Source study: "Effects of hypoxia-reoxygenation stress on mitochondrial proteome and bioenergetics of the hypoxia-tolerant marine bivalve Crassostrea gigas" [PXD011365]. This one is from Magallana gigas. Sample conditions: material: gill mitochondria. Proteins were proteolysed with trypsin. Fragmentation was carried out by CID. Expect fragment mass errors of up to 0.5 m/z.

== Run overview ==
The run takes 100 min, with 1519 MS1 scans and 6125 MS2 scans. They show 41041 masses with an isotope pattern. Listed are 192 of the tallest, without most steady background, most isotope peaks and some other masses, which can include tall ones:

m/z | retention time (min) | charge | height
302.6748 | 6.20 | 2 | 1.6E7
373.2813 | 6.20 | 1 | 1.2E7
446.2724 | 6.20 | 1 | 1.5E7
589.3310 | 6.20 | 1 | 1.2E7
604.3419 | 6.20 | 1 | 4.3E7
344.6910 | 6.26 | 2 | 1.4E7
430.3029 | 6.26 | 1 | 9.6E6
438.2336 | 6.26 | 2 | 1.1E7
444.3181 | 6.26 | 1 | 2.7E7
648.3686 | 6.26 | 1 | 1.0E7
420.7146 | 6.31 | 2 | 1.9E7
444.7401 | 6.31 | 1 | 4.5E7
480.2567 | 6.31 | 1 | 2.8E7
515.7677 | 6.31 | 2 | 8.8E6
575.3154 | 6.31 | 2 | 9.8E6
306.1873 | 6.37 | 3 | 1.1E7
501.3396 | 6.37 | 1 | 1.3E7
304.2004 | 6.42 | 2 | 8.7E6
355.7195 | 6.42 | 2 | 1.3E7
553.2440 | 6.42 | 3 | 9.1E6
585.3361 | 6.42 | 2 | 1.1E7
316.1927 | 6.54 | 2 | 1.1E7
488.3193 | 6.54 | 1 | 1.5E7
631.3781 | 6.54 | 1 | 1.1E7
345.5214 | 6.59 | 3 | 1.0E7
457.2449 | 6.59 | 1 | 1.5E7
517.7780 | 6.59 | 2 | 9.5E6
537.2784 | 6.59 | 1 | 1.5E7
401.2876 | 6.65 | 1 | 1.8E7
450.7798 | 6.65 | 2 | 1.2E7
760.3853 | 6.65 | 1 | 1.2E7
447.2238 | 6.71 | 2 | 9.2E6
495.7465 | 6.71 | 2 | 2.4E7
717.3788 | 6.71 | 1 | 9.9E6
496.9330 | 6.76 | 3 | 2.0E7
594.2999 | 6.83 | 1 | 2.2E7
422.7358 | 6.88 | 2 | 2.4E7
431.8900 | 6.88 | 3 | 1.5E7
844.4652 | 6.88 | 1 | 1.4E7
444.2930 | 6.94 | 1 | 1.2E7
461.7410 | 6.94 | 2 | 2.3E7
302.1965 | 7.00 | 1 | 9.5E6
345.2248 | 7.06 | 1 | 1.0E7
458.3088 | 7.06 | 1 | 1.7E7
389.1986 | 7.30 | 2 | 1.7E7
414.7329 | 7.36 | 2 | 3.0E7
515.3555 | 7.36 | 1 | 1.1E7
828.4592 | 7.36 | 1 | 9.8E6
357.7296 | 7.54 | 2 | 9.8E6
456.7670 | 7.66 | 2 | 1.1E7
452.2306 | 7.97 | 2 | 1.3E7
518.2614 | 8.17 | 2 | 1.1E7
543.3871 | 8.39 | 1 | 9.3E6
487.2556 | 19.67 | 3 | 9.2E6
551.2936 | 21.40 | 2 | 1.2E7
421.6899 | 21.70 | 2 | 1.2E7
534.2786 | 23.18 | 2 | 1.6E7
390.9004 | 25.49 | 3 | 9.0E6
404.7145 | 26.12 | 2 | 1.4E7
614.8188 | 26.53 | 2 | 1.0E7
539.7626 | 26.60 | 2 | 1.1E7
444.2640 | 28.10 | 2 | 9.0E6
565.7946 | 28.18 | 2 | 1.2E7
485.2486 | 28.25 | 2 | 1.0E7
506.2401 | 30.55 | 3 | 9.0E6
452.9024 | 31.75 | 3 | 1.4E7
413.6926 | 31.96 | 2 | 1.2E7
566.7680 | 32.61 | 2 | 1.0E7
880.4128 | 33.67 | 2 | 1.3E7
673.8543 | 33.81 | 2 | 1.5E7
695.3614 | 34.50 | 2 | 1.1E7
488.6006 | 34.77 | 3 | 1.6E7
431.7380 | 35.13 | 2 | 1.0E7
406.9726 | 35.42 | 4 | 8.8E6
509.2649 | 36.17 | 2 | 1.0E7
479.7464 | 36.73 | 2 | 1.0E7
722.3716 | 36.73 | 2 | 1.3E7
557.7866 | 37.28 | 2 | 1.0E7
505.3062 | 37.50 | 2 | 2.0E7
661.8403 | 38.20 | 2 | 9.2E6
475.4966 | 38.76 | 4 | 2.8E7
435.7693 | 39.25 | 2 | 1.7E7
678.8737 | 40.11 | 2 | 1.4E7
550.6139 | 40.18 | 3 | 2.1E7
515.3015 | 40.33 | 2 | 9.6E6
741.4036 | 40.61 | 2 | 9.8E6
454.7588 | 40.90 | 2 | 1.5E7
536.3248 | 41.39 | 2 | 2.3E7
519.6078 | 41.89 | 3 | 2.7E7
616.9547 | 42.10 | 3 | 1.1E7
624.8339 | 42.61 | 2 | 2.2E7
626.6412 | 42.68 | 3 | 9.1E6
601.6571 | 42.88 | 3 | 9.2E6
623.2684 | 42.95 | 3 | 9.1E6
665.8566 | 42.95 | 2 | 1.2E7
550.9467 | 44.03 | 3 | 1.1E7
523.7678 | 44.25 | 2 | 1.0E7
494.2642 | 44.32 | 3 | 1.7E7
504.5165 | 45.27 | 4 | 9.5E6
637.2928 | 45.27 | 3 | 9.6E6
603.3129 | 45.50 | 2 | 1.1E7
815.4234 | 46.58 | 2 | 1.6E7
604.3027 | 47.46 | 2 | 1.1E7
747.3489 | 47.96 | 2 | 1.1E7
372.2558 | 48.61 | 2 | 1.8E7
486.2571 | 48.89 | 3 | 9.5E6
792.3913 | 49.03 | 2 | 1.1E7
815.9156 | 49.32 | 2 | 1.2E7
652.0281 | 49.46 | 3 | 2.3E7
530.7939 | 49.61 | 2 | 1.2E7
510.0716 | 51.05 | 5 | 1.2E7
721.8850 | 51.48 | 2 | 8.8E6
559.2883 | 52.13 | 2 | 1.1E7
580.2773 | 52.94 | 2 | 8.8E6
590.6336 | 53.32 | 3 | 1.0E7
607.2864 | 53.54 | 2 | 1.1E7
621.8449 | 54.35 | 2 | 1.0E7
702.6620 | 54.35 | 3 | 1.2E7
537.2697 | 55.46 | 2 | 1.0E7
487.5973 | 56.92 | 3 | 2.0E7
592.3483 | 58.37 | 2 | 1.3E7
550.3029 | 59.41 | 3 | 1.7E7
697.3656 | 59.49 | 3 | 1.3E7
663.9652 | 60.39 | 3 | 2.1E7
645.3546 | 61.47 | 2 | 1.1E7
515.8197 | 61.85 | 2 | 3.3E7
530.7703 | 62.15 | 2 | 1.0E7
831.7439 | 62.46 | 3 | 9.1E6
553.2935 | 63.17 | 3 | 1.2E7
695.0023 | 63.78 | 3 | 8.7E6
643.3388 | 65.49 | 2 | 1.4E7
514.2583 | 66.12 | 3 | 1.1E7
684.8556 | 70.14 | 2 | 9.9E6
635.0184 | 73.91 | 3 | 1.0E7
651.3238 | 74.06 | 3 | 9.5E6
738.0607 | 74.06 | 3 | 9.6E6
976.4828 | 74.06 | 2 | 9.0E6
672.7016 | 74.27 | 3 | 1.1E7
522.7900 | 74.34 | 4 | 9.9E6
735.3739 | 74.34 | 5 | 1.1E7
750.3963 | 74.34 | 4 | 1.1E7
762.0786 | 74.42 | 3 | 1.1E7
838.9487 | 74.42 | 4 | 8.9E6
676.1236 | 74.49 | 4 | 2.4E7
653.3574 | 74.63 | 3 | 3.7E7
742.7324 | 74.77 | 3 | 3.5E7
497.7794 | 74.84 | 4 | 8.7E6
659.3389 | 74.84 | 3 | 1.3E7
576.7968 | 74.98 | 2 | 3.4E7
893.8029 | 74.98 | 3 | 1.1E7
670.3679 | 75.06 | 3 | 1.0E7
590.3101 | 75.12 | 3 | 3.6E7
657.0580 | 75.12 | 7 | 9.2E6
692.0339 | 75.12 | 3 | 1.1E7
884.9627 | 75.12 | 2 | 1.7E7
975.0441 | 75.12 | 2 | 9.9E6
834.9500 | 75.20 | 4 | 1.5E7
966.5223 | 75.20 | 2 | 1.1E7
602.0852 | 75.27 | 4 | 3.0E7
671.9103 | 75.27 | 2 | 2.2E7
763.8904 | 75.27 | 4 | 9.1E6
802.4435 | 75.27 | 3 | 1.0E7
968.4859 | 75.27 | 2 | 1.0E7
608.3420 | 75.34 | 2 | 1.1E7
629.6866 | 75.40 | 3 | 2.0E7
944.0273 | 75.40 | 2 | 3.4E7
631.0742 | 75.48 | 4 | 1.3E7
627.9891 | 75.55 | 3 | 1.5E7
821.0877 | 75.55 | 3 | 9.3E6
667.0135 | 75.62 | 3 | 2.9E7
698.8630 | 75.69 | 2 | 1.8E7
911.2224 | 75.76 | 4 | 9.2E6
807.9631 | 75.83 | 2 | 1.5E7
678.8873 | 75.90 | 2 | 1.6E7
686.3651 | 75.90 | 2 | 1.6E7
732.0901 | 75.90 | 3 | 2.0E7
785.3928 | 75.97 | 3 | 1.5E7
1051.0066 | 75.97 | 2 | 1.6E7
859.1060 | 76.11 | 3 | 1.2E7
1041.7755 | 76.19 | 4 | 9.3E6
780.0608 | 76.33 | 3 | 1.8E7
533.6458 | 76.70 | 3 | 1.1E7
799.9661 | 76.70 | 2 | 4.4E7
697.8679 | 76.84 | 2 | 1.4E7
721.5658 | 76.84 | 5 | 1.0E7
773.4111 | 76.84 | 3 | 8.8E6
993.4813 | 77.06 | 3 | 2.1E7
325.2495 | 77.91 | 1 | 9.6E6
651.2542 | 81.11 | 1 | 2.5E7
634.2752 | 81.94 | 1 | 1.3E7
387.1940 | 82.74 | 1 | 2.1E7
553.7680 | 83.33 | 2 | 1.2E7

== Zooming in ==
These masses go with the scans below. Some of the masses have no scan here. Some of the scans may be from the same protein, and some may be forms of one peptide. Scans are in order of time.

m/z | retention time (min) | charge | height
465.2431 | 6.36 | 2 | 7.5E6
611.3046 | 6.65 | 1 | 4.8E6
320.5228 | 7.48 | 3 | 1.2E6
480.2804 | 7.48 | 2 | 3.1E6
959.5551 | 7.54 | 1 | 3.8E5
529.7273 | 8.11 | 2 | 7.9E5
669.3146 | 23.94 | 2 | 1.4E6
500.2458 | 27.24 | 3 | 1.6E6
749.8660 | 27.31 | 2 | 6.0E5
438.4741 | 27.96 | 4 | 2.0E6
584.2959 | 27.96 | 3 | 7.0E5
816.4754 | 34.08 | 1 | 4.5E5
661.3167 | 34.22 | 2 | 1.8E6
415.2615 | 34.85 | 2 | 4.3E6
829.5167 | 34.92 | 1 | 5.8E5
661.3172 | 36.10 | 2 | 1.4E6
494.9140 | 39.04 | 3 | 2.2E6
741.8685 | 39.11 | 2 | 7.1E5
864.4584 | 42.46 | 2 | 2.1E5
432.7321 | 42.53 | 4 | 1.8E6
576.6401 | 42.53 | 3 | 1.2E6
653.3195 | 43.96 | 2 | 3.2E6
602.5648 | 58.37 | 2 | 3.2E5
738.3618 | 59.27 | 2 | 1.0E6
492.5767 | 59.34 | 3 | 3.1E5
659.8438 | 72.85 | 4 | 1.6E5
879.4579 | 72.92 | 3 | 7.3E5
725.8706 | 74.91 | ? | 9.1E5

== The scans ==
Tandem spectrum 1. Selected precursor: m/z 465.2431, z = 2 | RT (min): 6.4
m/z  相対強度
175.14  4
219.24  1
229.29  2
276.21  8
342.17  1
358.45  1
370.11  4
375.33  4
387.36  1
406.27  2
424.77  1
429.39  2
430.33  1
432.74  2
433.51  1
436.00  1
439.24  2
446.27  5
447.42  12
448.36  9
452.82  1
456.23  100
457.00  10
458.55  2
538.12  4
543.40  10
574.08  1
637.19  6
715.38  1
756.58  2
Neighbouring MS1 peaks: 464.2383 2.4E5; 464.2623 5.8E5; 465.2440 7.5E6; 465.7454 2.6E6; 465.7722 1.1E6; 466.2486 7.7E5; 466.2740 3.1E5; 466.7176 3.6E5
Shortlist:
* QGSNPAVTR - 0.98
Peaks accounted for: 175.14 -> y_1; 276.21 -> y_2; 370.11 -> b_4-NH3; 375.33 -> y_3; 446.27 -> y_4; 456.23 -> prec-H2O++; 543.40 -> y_5

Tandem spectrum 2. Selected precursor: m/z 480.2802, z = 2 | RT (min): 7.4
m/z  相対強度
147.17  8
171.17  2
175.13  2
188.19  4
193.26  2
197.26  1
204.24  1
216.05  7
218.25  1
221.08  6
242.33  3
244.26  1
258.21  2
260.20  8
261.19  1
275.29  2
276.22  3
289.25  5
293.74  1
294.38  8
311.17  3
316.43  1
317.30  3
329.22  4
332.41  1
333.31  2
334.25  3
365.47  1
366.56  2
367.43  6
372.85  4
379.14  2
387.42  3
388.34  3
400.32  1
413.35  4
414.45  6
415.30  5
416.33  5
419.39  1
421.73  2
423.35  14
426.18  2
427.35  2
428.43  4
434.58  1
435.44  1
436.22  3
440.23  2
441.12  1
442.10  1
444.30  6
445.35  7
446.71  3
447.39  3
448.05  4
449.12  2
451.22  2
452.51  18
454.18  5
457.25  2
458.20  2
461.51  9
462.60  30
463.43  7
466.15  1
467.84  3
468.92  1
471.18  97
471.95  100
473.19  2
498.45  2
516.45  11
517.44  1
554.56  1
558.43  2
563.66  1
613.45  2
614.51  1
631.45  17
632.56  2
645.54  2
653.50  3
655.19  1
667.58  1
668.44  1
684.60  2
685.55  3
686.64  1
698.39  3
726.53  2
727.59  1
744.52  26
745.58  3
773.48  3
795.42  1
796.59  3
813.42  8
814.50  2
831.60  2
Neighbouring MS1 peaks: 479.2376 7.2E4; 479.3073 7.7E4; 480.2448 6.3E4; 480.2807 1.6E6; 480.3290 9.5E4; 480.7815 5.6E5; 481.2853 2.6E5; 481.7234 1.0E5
Shortlist:
* NTIDKLQK - 0.99
Peaks accounted for: 147.17 -> y_1; 188.19 -> a_2; 216.05 -> b_2; 311.17 -> b_3-H2O; 329.22 -> b_3; 388.34 -> y_3; 423.35 -> y_7++; 426.18 -> b_4-H2O; 444.30 -> b_4; 471.18 -> prec-H2O++; 516.45 -> y_4; 517.44 -> y_4 iso1; 613.45 -> y_5-H2O; 631.45 -> y_5; 632.56 -> y_5 iso1; 685.55 -> b_6; 686.64 -> b_6 iso1; 726.53 -> y_6-H2O; 744.52 -> y_6; 745.58 -> y_6 iso1; 813.42 -> b_7; 814.50 -> b_7 iso1

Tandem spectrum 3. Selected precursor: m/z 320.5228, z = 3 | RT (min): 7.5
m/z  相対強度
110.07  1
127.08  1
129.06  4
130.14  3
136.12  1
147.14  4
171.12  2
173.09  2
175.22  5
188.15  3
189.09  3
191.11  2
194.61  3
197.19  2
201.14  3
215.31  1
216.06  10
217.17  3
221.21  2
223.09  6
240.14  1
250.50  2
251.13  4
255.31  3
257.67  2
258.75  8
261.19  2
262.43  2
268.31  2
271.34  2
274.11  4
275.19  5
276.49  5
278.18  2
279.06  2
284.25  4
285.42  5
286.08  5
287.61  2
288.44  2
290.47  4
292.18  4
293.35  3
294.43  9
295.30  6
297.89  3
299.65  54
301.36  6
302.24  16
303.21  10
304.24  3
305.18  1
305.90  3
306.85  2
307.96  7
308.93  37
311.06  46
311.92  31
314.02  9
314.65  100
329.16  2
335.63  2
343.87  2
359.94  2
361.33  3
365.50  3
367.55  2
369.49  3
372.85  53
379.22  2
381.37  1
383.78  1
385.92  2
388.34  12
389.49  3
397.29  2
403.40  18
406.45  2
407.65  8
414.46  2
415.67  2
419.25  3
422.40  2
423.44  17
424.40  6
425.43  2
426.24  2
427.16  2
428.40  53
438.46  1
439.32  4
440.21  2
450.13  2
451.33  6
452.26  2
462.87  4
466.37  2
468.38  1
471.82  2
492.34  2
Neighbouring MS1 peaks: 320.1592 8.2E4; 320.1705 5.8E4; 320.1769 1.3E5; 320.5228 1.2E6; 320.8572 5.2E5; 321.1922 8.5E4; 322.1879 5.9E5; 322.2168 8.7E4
Same neutral mass as scan 2, in a different charge state and at about the same time. Shared peaks include that scan's b_2, y_1, y_3 and y_7++.
Shortlist:
* NTIDKLQK - 0.98
Peaks accounted for: 147.14 -> y_1; 216.06 -> b_2; 258.75 -> y_4++; 275.19 -> y_2; 314.65 -> prec-H2O+++; 372.85 -> y_6++; 388.34 -> y_3; 389.49 -> y_3 iso1; 423.44 -> y_7++

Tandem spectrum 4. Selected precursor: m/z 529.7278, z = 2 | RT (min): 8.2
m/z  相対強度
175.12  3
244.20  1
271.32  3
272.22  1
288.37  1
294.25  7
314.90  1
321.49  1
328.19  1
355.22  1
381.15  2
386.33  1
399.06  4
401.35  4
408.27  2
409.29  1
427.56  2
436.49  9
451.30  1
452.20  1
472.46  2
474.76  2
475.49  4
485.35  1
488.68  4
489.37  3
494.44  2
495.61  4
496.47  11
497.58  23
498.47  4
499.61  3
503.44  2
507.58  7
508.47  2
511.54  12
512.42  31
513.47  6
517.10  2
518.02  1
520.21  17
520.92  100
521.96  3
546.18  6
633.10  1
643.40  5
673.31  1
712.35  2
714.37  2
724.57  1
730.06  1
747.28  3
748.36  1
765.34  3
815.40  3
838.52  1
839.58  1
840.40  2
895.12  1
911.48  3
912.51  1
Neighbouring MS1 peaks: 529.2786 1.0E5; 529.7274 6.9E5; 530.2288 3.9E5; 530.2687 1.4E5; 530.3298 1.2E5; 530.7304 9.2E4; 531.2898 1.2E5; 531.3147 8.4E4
Shortlist:
* QDTAM(ox)SDFK - 0.99
Peaks accounted for: 294.25 -> y_2; 408.27 -> y_7++; 496.47 -> y_4; 520.92 -> prec-H2O++; 546.18 -> b_5-NH3; 643.40 -> y_5; 714.37 -> y_6; 747.28 -> b_7-H2O; 765.34 -> b_7; 815.40 -> y_7

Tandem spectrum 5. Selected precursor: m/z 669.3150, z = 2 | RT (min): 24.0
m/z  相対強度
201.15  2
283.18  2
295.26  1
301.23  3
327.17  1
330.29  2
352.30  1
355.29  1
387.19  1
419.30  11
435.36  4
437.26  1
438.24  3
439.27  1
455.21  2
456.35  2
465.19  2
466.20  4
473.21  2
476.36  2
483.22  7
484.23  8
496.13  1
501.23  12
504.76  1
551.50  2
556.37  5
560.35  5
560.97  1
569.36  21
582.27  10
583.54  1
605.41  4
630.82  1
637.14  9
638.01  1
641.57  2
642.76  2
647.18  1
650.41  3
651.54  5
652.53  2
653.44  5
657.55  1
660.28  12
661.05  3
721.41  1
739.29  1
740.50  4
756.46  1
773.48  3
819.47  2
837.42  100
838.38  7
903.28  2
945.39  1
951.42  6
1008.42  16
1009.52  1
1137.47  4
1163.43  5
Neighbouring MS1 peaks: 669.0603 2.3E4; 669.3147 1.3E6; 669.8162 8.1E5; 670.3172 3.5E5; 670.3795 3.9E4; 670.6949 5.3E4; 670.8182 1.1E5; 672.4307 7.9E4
Shortlist:
* SIEGNPSAM(ox)M(ox)IR - 0.99
Peaks accounted for: 330.29 -> b_3; 419.30 -> y_7++; 435.36 -> y_3; 483.22 -> b_5-H2O; 484.23 -> b_5-NH3; 501.23 -> b_5; 560.35 -> y_10-H2O++; 569.36 -> y_10++; 582.27 -> y_4; 653.44 -> y_5; 660.28 -> prec-H2O++; 819.47 -> y_7-H2O; 837.42 -> y_7; 838.38 -> y_7 iso1; 951.42 -> y_8; 1008.42 -> y_9; 1009.52 -> y_9 iso1; 1137.47 -> y_10; 1163.43 -> b_11

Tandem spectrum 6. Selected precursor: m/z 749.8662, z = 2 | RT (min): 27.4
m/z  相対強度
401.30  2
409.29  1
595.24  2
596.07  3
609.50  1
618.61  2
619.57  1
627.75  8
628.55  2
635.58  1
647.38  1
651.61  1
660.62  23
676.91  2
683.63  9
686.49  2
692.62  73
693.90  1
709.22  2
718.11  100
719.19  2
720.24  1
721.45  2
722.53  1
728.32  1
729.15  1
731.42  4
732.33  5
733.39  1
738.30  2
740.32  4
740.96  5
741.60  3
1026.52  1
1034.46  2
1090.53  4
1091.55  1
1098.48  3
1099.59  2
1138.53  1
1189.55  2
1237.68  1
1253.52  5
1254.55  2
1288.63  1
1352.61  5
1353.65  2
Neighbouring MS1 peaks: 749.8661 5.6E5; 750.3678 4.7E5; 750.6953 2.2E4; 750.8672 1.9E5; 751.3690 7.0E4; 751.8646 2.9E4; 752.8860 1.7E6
Shortlist:
* DERPTSM(ox)GSLYVK - 0.99
Peaks accounted for: 401.30 -> b_3; 627.75 -> y_11++ or b_11++; 676.91 -> b_12++; 683.63 -> y_12-H2O++; 686.49 -> b_6; 692.62 -> y_12++; 740.96 -> prec-H2O++; 1090.53 -> b_10; 1091.55 -> b_10 iso1; 1098.48 -> y_10; 1099.59 -> y_10 iso1; 1253.52 -> b_11; 1352.61 -> b_12; 1353.65 -> b_12 iso1

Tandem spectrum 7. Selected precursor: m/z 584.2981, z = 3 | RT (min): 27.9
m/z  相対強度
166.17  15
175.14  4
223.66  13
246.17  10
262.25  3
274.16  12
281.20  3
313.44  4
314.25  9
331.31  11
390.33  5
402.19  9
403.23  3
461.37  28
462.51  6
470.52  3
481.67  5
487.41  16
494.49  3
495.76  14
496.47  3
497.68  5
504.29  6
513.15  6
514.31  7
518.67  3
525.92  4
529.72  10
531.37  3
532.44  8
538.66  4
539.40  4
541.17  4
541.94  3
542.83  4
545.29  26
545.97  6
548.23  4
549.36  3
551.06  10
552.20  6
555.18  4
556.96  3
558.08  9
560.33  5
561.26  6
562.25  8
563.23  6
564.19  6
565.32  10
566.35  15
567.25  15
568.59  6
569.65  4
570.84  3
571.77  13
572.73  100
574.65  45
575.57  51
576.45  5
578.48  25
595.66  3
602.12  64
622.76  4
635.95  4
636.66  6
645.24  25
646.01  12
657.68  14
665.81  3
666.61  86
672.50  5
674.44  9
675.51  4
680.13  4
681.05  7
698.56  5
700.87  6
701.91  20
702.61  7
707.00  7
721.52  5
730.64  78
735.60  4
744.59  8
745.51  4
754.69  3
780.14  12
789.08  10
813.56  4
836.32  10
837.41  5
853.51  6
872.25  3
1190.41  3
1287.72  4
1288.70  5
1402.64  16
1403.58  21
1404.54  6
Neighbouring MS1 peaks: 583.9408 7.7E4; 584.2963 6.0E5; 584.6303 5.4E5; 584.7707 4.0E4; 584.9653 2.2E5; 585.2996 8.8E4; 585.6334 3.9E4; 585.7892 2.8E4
Shortlist:
* QYKEIVTQAEDDRR - 0.99
Peaks accounted for: 166.17 -> y_2++; 175.14 -> y_1; 223.66 -> y_3++; 274.16 -> b_2-H2O; 314.25 -> y_2-NH3; 331.31 -> y_2; 402.19 -> b_3-H2O; 495.76 -> y_8++ or b_8++; 545.29 -> y_9++; 561.26 -> y_4; 578.48 -> prec-H2O+++; 602.12 -> y_10++; 645.24 -> b_5-NH3; 666.61 -> y_11++; 701.91 -> b_12-H2O++; 730.64 -> y_12++; 780.14 -> b_13-H2O++; 789.08 -> b_13++; 1402.64 -> b_12-H2O; 1403.58 -> b_12-NH3; 1404.54 -> b_12-NH3 iso1

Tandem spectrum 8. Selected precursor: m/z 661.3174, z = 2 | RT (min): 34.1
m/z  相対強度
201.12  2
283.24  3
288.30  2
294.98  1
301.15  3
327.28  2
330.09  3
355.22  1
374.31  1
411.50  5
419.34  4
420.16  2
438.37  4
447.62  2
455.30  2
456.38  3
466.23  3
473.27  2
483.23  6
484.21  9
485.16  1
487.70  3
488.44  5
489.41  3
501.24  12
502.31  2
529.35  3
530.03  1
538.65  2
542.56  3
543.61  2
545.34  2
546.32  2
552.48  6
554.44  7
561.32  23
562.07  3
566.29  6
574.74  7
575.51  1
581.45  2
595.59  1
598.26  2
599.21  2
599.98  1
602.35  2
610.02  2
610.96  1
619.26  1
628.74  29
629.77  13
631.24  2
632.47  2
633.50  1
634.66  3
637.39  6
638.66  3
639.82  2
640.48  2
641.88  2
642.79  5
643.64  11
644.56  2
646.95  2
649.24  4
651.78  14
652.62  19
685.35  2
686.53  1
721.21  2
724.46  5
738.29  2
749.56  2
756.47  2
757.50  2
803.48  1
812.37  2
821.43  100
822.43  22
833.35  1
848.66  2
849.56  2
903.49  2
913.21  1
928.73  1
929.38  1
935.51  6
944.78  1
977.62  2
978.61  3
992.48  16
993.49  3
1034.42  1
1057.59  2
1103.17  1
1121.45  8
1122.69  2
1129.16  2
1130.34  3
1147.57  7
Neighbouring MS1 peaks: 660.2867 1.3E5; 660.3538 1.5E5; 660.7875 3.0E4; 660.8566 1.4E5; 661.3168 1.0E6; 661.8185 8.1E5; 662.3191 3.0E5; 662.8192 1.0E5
Relative to scan 5, the neutral mass is about 16.00 Da lighter. Shared peaks include that scan's b_3 and b_5. Shifted by that mass: that scan's b_11 to 1147.57, y_3 to 419.34, y_4 to 566.29, y_5 to 637.39, y_7 to 821.43.
Shortlist:
* SIEGNPSAM(ox)MIR - 0.95
Peaks accounted for: 201.12 -> b_2; 330.09 -> b_3; 419.34 -> y_3; 473.27 -> a_5; 483.23 -> b_5-H2O; 484.21 -> b_5-NH3; 485.16 -> b_5-NH3 iso1; 501.24 -> b_5; 502.31 -> b_5 iso1; 561.32 -> y_10++; 566.29 -> y_4; 598.26 -> b_6; 637.39 -> y_5; 652.62 -> prec-H2O++; 724.46 -> y_6; 821.43 -> y_7; 822.43 -> y_7 iso1; 903.49 -> b_9; 935.51 -> y_8; 992.48 -> y_9; 993.49 -> y_9 iso1; 1121.45 -> y_10; 1147.57 -> b_11

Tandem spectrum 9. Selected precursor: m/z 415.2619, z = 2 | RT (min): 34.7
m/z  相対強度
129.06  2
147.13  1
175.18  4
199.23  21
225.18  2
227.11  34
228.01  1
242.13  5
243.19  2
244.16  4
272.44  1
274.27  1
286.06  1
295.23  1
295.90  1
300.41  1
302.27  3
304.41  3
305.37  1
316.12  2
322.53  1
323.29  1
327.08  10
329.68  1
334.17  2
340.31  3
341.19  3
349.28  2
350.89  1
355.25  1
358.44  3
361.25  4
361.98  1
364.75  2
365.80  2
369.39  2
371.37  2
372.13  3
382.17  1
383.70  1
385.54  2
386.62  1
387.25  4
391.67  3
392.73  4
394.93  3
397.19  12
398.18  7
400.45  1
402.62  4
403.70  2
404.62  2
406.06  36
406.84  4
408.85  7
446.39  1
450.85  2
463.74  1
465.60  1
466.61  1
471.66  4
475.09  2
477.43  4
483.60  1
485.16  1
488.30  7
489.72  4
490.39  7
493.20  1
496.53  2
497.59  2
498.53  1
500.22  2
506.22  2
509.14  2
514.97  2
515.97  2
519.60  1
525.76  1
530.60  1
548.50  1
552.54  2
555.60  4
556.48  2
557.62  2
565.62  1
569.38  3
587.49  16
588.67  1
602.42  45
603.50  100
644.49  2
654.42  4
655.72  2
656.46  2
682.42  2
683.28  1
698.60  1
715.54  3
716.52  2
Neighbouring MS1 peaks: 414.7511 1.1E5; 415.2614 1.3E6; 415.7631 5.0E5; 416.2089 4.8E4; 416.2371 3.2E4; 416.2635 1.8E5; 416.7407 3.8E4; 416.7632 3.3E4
Shortlist:
* IIIESVR - 0.95
Peaks accounted for: 175.18 -> y_1; 199.23 -> a_2; 227.11 -> b_2; 340.31 -> b_3; 361.25 -> y_3; 406.06 -> prec-H2O++; 490.39 -> y_4; 603.50 -> y_5

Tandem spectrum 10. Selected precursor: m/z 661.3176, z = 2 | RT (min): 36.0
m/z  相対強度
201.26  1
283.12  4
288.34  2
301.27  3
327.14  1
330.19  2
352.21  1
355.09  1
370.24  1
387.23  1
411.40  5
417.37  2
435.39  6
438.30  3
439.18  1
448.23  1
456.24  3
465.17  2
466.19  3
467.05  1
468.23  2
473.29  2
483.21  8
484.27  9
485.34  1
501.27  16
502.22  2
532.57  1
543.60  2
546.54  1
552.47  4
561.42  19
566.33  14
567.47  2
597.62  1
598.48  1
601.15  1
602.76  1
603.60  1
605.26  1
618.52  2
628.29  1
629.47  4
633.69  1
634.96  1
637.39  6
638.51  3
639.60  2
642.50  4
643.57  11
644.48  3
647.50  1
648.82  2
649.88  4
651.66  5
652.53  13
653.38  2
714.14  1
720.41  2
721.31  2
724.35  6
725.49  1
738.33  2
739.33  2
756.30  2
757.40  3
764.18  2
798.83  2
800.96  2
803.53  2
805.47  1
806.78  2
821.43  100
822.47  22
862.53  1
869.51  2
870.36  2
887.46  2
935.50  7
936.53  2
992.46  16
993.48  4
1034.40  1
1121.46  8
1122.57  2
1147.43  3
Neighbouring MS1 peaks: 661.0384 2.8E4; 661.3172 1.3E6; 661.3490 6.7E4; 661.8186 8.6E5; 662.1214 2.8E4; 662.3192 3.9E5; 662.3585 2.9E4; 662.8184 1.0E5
The same precursor as scan 8, but 2 min later. A modification may sit on another residue here, which would move the fragments between the two sites. Shared peaks include that scan's y_4, y_5, y_6, y_7, y_8, y_9, y_10 and y_10++.
Shortlist:
* SIEGNPSAMM(ox)IR - 0.99
Peaks accounted for: 288.34 -> y_2; 330.19 -> b_3; 411.40 -> y_7++; 435.39 -> y_3; 468.23 -> y_8++; 473.29 -> a_5; 483.21 -> b_5-H2O; 484.27 -> b_5-NH3; 485.34 -> b_5-NH3 iso1; 501.27 -> b_5; 502.22 -> b_5 iso1; 561.42 -> y_10++; 566.33 -> y_4; 567.47 -> y_4 iso1; 637.39 -> y_5; 638.51 -> y_5 iso1; 652.53 -> prec-H2O++; 724.35 -> y_6; 725.49 -> y_6 iso1; 739.33 -> b_8-NH3; 756.30 -> b_8; 821.43 -> y_7; 822.47 -> y_7 iso1; 935.50 -> y_8; 936.53 -> y_8 iso1; 992.46 -> y_9; 993.48 -> y_9 iso1; 1121.46 -> y_10; 1122.57 -> y_10 iso1; 1147.43 -> b_11

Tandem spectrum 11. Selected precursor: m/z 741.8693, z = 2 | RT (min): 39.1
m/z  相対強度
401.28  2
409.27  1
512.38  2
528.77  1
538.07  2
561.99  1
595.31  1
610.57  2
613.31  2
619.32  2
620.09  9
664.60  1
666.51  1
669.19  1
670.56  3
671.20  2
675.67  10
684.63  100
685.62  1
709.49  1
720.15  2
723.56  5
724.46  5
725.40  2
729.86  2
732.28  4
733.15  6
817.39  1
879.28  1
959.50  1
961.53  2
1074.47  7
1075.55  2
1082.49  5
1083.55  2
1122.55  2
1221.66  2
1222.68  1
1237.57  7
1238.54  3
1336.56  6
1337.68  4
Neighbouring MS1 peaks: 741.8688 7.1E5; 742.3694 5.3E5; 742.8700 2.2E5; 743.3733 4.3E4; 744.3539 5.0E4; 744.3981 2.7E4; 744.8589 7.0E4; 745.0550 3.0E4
Relative to scan 6, the neutral mass is about 15.99 Da lighter. Shifted by that mass, divided by the ion's charge: that scan's b_10 to 1074.47, b_11 to 1237.57, b_12 to 1336.56, y_10 to 1082.49, y_12++ to 684.63.
Shortlist:
* DERPTSMGSLYVK - 0.99
Peaks accounted for: 620.09 -> y_11++; 675.67 -> y_12-H2O++ or y_12-NH3++; 684.63 -> y_12++; 1074.47 -> b_10; 1075.55 -> b_10 iso1; 1082.49 -> y_10; 1083.55 -> y_10 iso1; 1221.66 -> y_11-NH3; 1222.68 -> y_11-NH3 iso1; 1237.57 -> b_11; 1336.56 -> b_12; 1337.68 -> b_12 iso1

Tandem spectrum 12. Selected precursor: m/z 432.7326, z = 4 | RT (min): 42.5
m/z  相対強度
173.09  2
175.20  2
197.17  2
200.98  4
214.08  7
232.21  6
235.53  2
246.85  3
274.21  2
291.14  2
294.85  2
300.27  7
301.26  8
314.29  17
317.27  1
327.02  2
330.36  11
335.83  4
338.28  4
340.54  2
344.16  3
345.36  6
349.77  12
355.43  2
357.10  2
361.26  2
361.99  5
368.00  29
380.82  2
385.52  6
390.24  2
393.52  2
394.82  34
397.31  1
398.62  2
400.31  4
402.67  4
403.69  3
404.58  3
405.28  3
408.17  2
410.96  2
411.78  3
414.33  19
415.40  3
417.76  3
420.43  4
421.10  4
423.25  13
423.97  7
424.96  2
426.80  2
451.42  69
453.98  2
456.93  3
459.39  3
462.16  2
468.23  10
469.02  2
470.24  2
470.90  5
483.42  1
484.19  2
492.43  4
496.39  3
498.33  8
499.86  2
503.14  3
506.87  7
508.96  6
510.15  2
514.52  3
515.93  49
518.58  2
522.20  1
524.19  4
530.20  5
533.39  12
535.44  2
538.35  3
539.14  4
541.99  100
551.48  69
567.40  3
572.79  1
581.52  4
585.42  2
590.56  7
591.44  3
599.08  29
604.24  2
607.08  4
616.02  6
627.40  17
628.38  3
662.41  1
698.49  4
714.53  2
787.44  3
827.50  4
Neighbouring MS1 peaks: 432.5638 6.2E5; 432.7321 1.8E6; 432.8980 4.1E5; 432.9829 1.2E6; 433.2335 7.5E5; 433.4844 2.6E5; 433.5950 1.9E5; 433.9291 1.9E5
Shortlist:
* IRDLEAELEAEQRR - 0.99
Peaks accounted for: 314.29 -> b_5++ or y_2-NH3; 330.36 -> y_5++; 349.77 -> b_6++; 368.00 -> y_9+++ or b_3-NH3; 394.82 -> y_6++; 414.33 -> b_7++; 451.42 -> y_7++; 459.39 -> y_3; 498.33 -> b_4; 515.93 -> y_8++; 551.48 -> y_9++; 627.40 -> b_5; 628.38 -> b_5 iso1; 698.49 -> b_6; 827.50 -> b_7

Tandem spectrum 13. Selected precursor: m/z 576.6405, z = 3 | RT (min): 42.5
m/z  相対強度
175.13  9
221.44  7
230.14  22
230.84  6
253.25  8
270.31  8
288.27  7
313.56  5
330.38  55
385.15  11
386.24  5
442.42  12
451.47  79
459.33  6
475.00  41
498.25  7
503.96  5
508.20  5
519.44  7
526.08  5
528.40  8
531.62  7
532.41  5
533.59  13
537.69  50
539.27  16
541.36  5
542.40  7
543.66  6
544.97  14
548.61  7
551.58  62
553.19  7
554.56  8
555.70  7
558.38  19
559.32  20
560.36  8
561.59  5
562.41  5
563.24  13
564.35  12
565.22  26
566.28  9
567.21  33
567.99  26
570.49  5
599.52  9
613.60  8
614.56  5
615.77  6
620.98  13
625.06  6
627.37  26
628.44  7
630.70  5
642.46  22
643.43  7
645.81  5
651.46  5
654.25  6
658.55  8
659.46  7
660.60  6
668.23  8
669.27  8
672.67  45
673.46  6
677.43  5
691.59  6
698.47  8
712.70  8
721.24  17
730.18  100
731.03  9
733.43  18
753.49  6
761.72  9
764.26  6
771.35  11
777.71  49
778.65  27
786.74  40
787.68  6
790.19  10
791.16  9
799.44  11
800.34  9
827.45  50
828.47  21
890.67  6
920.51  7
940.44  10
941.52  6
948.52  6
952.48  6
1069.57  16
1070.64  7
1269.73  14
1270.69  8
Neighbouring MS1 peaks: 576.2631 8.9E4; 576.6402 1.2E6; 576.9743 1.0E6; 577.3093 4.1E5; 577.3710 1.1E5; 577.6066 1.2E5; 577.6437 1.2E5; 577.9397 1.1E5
Same neutral mass as scan 12, in a different charge state and at about the same time. Recurring here: that scan's b_4, b_5, b_6, b_7, y_3, y_5++, y_7++ and y_9++.
Shortlist:
* IRDLEAELEAEQRR - 0.99
Peaks accounted for: 175.13 -> y_1; 230.14 -> y_3++; 253.25 -> b_2-NH3; 270.31 -> b_2; 330.38 -> y_5++; 385.15 -> b_3; 442.42 -> y_7-H2O++ or y_3-NH3; 451.47 -> y_7++; 459.33 -> y_3; 498.25 -> b_4; 539.27 -> y_13+++; 551.58 -> y_9++; 615.77 -> y_10++; 627.37 -> b_5; 628.44 -> b_5 iso1; 672.67 -> y_11++; 698.47 -> b_6; 730.18 -> y_12++; 771.35 -> y_6-NH3; 777.71 -> b_13++; 827.45 -> b_7; 828.47 -> b_7 iso1; 940.44 -> b_8; 941.52 -> b_8 iso1; 1069.57 -> b_9; 1070.64 -> b_9 iso1; 1269.73 -> b_11; 1270.69 -> b_11 iso1

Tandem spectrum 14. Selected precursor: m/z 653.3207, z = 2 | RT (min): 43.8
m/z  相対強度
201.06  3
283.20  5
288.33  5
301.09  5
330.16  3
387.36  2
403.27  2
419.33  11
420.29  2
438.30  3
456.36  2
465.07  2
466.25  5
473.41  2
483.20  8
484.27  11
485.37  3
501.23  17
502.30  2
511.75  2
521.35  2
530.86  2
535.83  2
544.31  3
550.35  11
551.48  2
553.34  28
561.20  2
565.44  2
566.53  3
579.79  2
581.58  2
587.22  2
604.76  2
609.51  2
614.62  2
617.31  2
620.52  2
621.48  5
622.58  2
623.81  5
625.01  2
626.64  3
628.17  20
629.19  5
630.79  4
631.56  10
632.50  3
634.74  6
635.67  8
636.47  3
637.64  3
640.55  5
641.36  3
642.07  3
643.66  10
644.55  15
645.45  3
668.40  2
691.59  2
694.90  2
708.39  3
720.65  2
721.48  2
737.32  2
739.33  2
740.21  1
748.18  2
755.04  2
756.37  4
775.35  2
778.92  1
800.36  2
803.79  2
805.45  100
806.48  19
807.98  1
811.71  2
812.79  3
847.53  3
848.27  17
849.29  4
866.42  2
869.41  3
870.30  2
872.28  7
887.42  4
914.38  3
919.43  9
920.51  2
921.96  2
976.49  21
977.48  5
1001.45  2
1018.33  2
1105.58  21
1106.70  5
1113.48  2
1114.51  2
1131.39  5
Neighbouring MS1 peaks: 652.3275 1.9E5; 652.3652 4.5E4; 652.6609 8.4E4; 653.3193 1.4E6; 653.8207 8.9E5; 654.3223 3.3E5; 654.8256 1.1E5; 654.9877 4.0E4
Compared with scan 8, this peptide measures about 15.99 Da lighter. Recurring here: scan 8's b_3, b_5 and y_3. Moved by the same mass: that scan's b_9 to 887.42, y_4 to 550.35, y_5 to 621.48, y_6 to 708.39, y_7 to 805.45.
Shortlist:
* SIEGNPSAMMIR - 0.99
Peaks accounted for: 288.33 -> y_2; 330.16 -> b_3; 419.33 -> y_3; 420.29 -> y_3 iso1; 483.20 -> b_5-H2O; 484.27 -> b_5-NH3; 485.37 -> b_5-NH3 iso1; 501.23 -> b_5; 502.30 -> b_5 iso1; 550.35 -> y_4; 551.48 -> y_4 iso1; 553.34 -> y_10++; 621.48 -> y_5; 622.58 -> y_5 iso1; 644.55 -> prec-H2O++; 708.39 -> y_6; 739.33 -> b_8-NH3; 740.21 -> b_8-NH3 iso1; 756.37 -> b_8; 805.45 -> y_7; 806.48 -> y_7 iso1; 869.41 -> b_9-H2O; 887.42 -> b_9; 919.43 -> y_8; 920.51 -> y_8 iso1; 976.49 -> y_9; 977.48 -> y_9 iso1; 1105.58 -> y_10; 1106.70 -> y_10 iso1; 1114.51 -> b_11-NH3

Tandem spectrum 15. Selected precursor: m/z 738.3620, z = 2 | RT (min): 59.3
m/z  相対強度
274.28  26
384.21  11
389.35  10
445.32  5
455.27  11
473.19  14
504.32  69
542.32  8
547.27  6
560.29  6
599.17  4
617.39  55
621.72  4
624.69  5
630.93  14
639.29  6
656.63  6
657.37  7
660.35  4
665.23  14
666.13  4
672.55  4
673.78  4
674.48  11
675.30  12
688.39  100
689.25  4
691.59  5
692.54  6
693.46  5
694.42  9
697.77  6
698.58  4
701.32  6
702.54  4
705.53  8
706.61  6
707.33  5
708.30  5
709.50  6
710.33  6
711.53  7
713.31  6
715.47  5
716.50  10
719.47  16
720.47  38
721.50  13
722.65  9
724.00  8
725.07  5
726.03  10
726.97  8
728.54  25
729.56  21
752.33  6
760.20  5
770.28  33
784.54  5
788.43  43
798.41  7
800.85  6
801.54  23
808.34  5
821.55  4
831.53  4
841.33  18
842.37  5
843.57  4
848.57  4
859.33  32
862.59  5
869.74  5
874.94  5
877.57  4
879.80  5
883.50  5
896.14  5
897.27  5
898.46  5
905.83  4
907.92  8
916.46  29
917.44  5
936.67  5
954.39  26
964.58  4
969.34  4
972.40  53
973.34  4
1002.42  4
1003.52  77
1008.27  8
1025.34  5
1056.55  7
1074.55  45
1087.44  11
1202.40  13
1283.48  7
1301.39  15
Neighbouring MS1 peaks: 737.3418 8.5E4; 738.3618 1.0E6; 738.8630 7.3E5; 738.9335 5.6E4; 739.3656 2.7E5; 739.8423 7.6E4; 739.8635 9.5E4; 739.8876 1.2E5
Shortlist:
* GASWASDIAIDDVR - 0.99
Peaks accounted for: 274.28 -> y_2; 384.21 -> b_4-H2O; 389.35 -> y_3; 445.32 -> a_5; 455.27 -> b_5-H2O; 473.19 -> b_5; 504.32 -> y_4; 542.32 -> b_6-H2O; 560.29 -> b_6; 617.39 -> y_5; 630.93 -> y_11++; 657.37 -> b_7-H2O; 674.48 -> y_12++; 675.30 -> b_7; 688.39 -> y_6; 689.25 -> y_6 iso1; 770.28 -> b_8-H2O; 788.43 -> b_8; 801.54 -> y_7; 841.33 -> b_9-H2O; 842.37 -> b_9-H2O iso1; 859.33 -> b_9; 898.46 -> y_8-H2O; 916.46 -> y_8; 917.44 -> y_8 iso1; 954.39 -> b_10-H2O; 972.40 -> b_10; 973.34 -> b_10 iso1; 1003.52 -> y_9; 1056.55 -> y_10-H2O; 1074.55 -> y_10; 1087.44 -> b_11; 1202.40 -> b_12; 1301.39 -> b_13

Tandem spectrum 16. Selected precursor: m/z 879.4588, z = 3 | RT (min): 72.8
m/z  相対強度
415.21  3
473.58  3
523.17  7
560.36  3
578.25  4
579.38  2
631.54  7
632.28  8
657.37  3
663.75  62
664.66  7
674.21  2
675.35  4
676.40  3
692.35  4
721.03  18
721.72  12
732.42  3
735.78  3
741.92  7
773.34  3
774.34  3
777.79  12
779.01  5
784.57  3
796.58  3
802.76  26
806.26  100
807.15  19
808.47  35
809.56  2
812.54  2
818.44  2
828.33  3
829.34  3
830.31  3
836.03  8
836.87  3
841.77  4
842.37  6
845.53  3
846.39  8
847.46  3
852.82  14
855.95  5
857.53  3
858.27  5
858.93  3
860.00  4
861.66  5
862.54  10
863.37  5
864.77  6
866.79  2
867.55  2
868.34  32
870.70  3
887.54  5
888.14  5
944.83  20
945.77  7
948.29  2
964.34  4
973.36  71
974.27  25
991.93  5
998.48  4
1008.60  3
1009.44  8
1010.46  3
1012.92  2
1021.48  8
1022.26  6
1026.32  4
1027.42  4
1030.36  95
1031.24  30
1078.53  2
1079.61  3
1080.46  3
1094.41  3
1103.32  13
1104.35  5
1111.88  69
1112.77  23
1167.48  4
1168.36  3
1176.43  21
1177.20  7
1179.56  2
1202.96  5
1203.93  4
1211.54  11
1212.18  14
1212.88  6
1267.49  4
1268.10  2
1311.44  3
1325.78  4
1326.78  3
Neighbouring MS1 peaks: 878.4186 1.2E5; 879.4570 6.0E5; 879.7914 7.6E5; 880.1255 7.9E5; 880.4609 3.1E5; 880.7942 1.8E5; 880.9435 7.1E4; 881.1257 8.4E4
Shortlist:
* ITAEYNGNYGLDPALVLRPLM(ox)SGR - 0.99
Peaks accounted for: 415.21 -> b_4; 578.25 -> b_5; 663.75 -> y_12++; 692.35 -> b_6; 721.03 -> y_13++; 777.79 -> y_14++; 806.26 -> y_15++; 808.47 -> y_22+++; 944.83 -> y_17++; 973.36 -> y_18++; 1009.44 -> b_9-NH3; 1010.46 -> b_9-NH3 iso1; 1030.36 -> y_19++; 1111.88 -> y_20++; 1176.43 -> y_21++; 1211.54 -> y_22++; 1325.78 -> y_12; 1326.78 -> y_12 iso1

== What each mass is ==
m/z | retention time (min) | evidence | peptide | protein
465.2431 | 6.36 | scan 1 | QGSNPAVTR | Uncharacterized protein (A0A8W8N5J1)
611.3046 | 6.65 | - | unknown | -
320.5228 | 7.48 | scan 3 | NTIDKLQK | Mitochondria-eating protein C-terminal domain-containing protein (A0A8W8KSA7)
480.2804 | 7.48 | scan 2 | NTIDKLQK | Mitochondria-eating protein C-terminal domain-containing protein (A0A8W8KSA7)
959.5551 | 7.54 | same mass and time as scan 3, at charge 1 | NTIDKLQK | Mitochondria-eating protein C-terminal domain-containing protein (A0A8W8KSA7)
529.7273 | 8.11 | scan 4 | QDTAM(ox)SDFK | Uncharacterized protein (A0A8W8N5J1)
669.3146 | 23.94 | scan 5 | SIEGNPSAM(ox)M(ox)IR | Uncharacterized protein (A0A8W8N5J1)
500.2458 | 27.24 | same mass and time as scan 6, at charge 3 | DERPTSM(ox)GSLYVK | Uncharacterized protein (A0A8W8N5J1)
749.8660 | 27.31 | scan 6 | DERPTSM(ox)GSLYVK | Uncharacterized protein (A0A8W8N5J1)
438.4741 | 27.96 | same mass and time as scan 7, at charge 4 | QYKEIVTQAEDDRR | Paramyosin (A0A8W8KVL6)
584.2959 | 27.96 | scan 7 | QYKEIVTQAEDDRR | Paramyosin (A0A8W8KVL6)
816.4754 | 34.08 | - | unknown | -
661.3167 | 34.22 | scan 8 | SIEGNPSAM(ox)MIR | Uncharacterized protein (A0A8W8N5J1)
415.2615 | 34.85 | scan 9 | IIIESVR | Uncharacterized protein (A0A8W8N5J1)
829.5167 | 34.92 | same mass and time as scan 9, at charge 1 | IIIESVR | Uncharacterized protein (A0A8W8N5J1)
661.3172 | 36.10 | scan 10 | SIEGNPSAMM(ox)IR | Uncharacterized protein (A0A8W8N5J1)
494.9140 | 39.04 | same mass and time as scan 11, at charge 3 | DERPTSMGSLYVK | Uncharacterized protein (A0A8W8N5J1)
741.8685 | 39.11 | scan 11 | DERPTSMGSLYVK | Uncharacterized protein (A0A8W8N5J1)
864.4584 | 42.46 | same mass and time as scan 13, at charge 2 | IRDLEAELEAEQRR | Paramyosin (A0A8W8KVL6)
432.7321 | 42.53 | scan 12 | IRDLEAELEAEQRR | Paramyosin (A0A8W8KVL6)
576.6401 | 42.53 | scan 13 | IRDLEAELEAEQRR | Paramyosin (A0A8W8KVL6)
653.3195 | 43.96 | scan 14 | SIEGNPSAMMIR | Uncharacterized protein (A0A8W8N5J1)
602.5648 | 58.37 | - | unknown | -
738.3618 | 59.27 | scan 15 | GASWASDIAIDDVR | Uncharacterized protein (A0A8W8N5J1)
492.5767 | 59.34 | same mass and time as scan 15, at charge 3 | GASWASDIAIDDVR | Uncharacterized protein (A0A8W8N5J1)
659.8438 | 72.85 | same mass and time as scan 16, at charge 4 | ITAEYNGNYGLDPALVLRPLM(ox)SGR | Uncharacterized protein (A0A8W8N5J1)
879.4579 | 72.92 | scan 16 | ITAEYNGNYGLDPALVLRPLM(ox)SGR | Uncharacterized protein (A0A8W8N5J1)
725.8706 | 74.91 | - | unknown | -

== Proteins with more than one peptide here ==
- Scans 1, 4, 5, 6, 8, 9, 10, 11, 14, 15 and 16: 7 peptides of Uncharacterized protein (A0A8W8N5J1, Magallana gigas). These scans cover residues 169-180, 262-270, 273-296, 528-540, 543-551 and 577-597 of its 603 residues.
- Scans 7, 12 and 13: 2 peptides of Paramyosin (A0A8W8KVL6, Magallana gigas). These scans cover residues 65-78 and 92-105 of its 184 residues.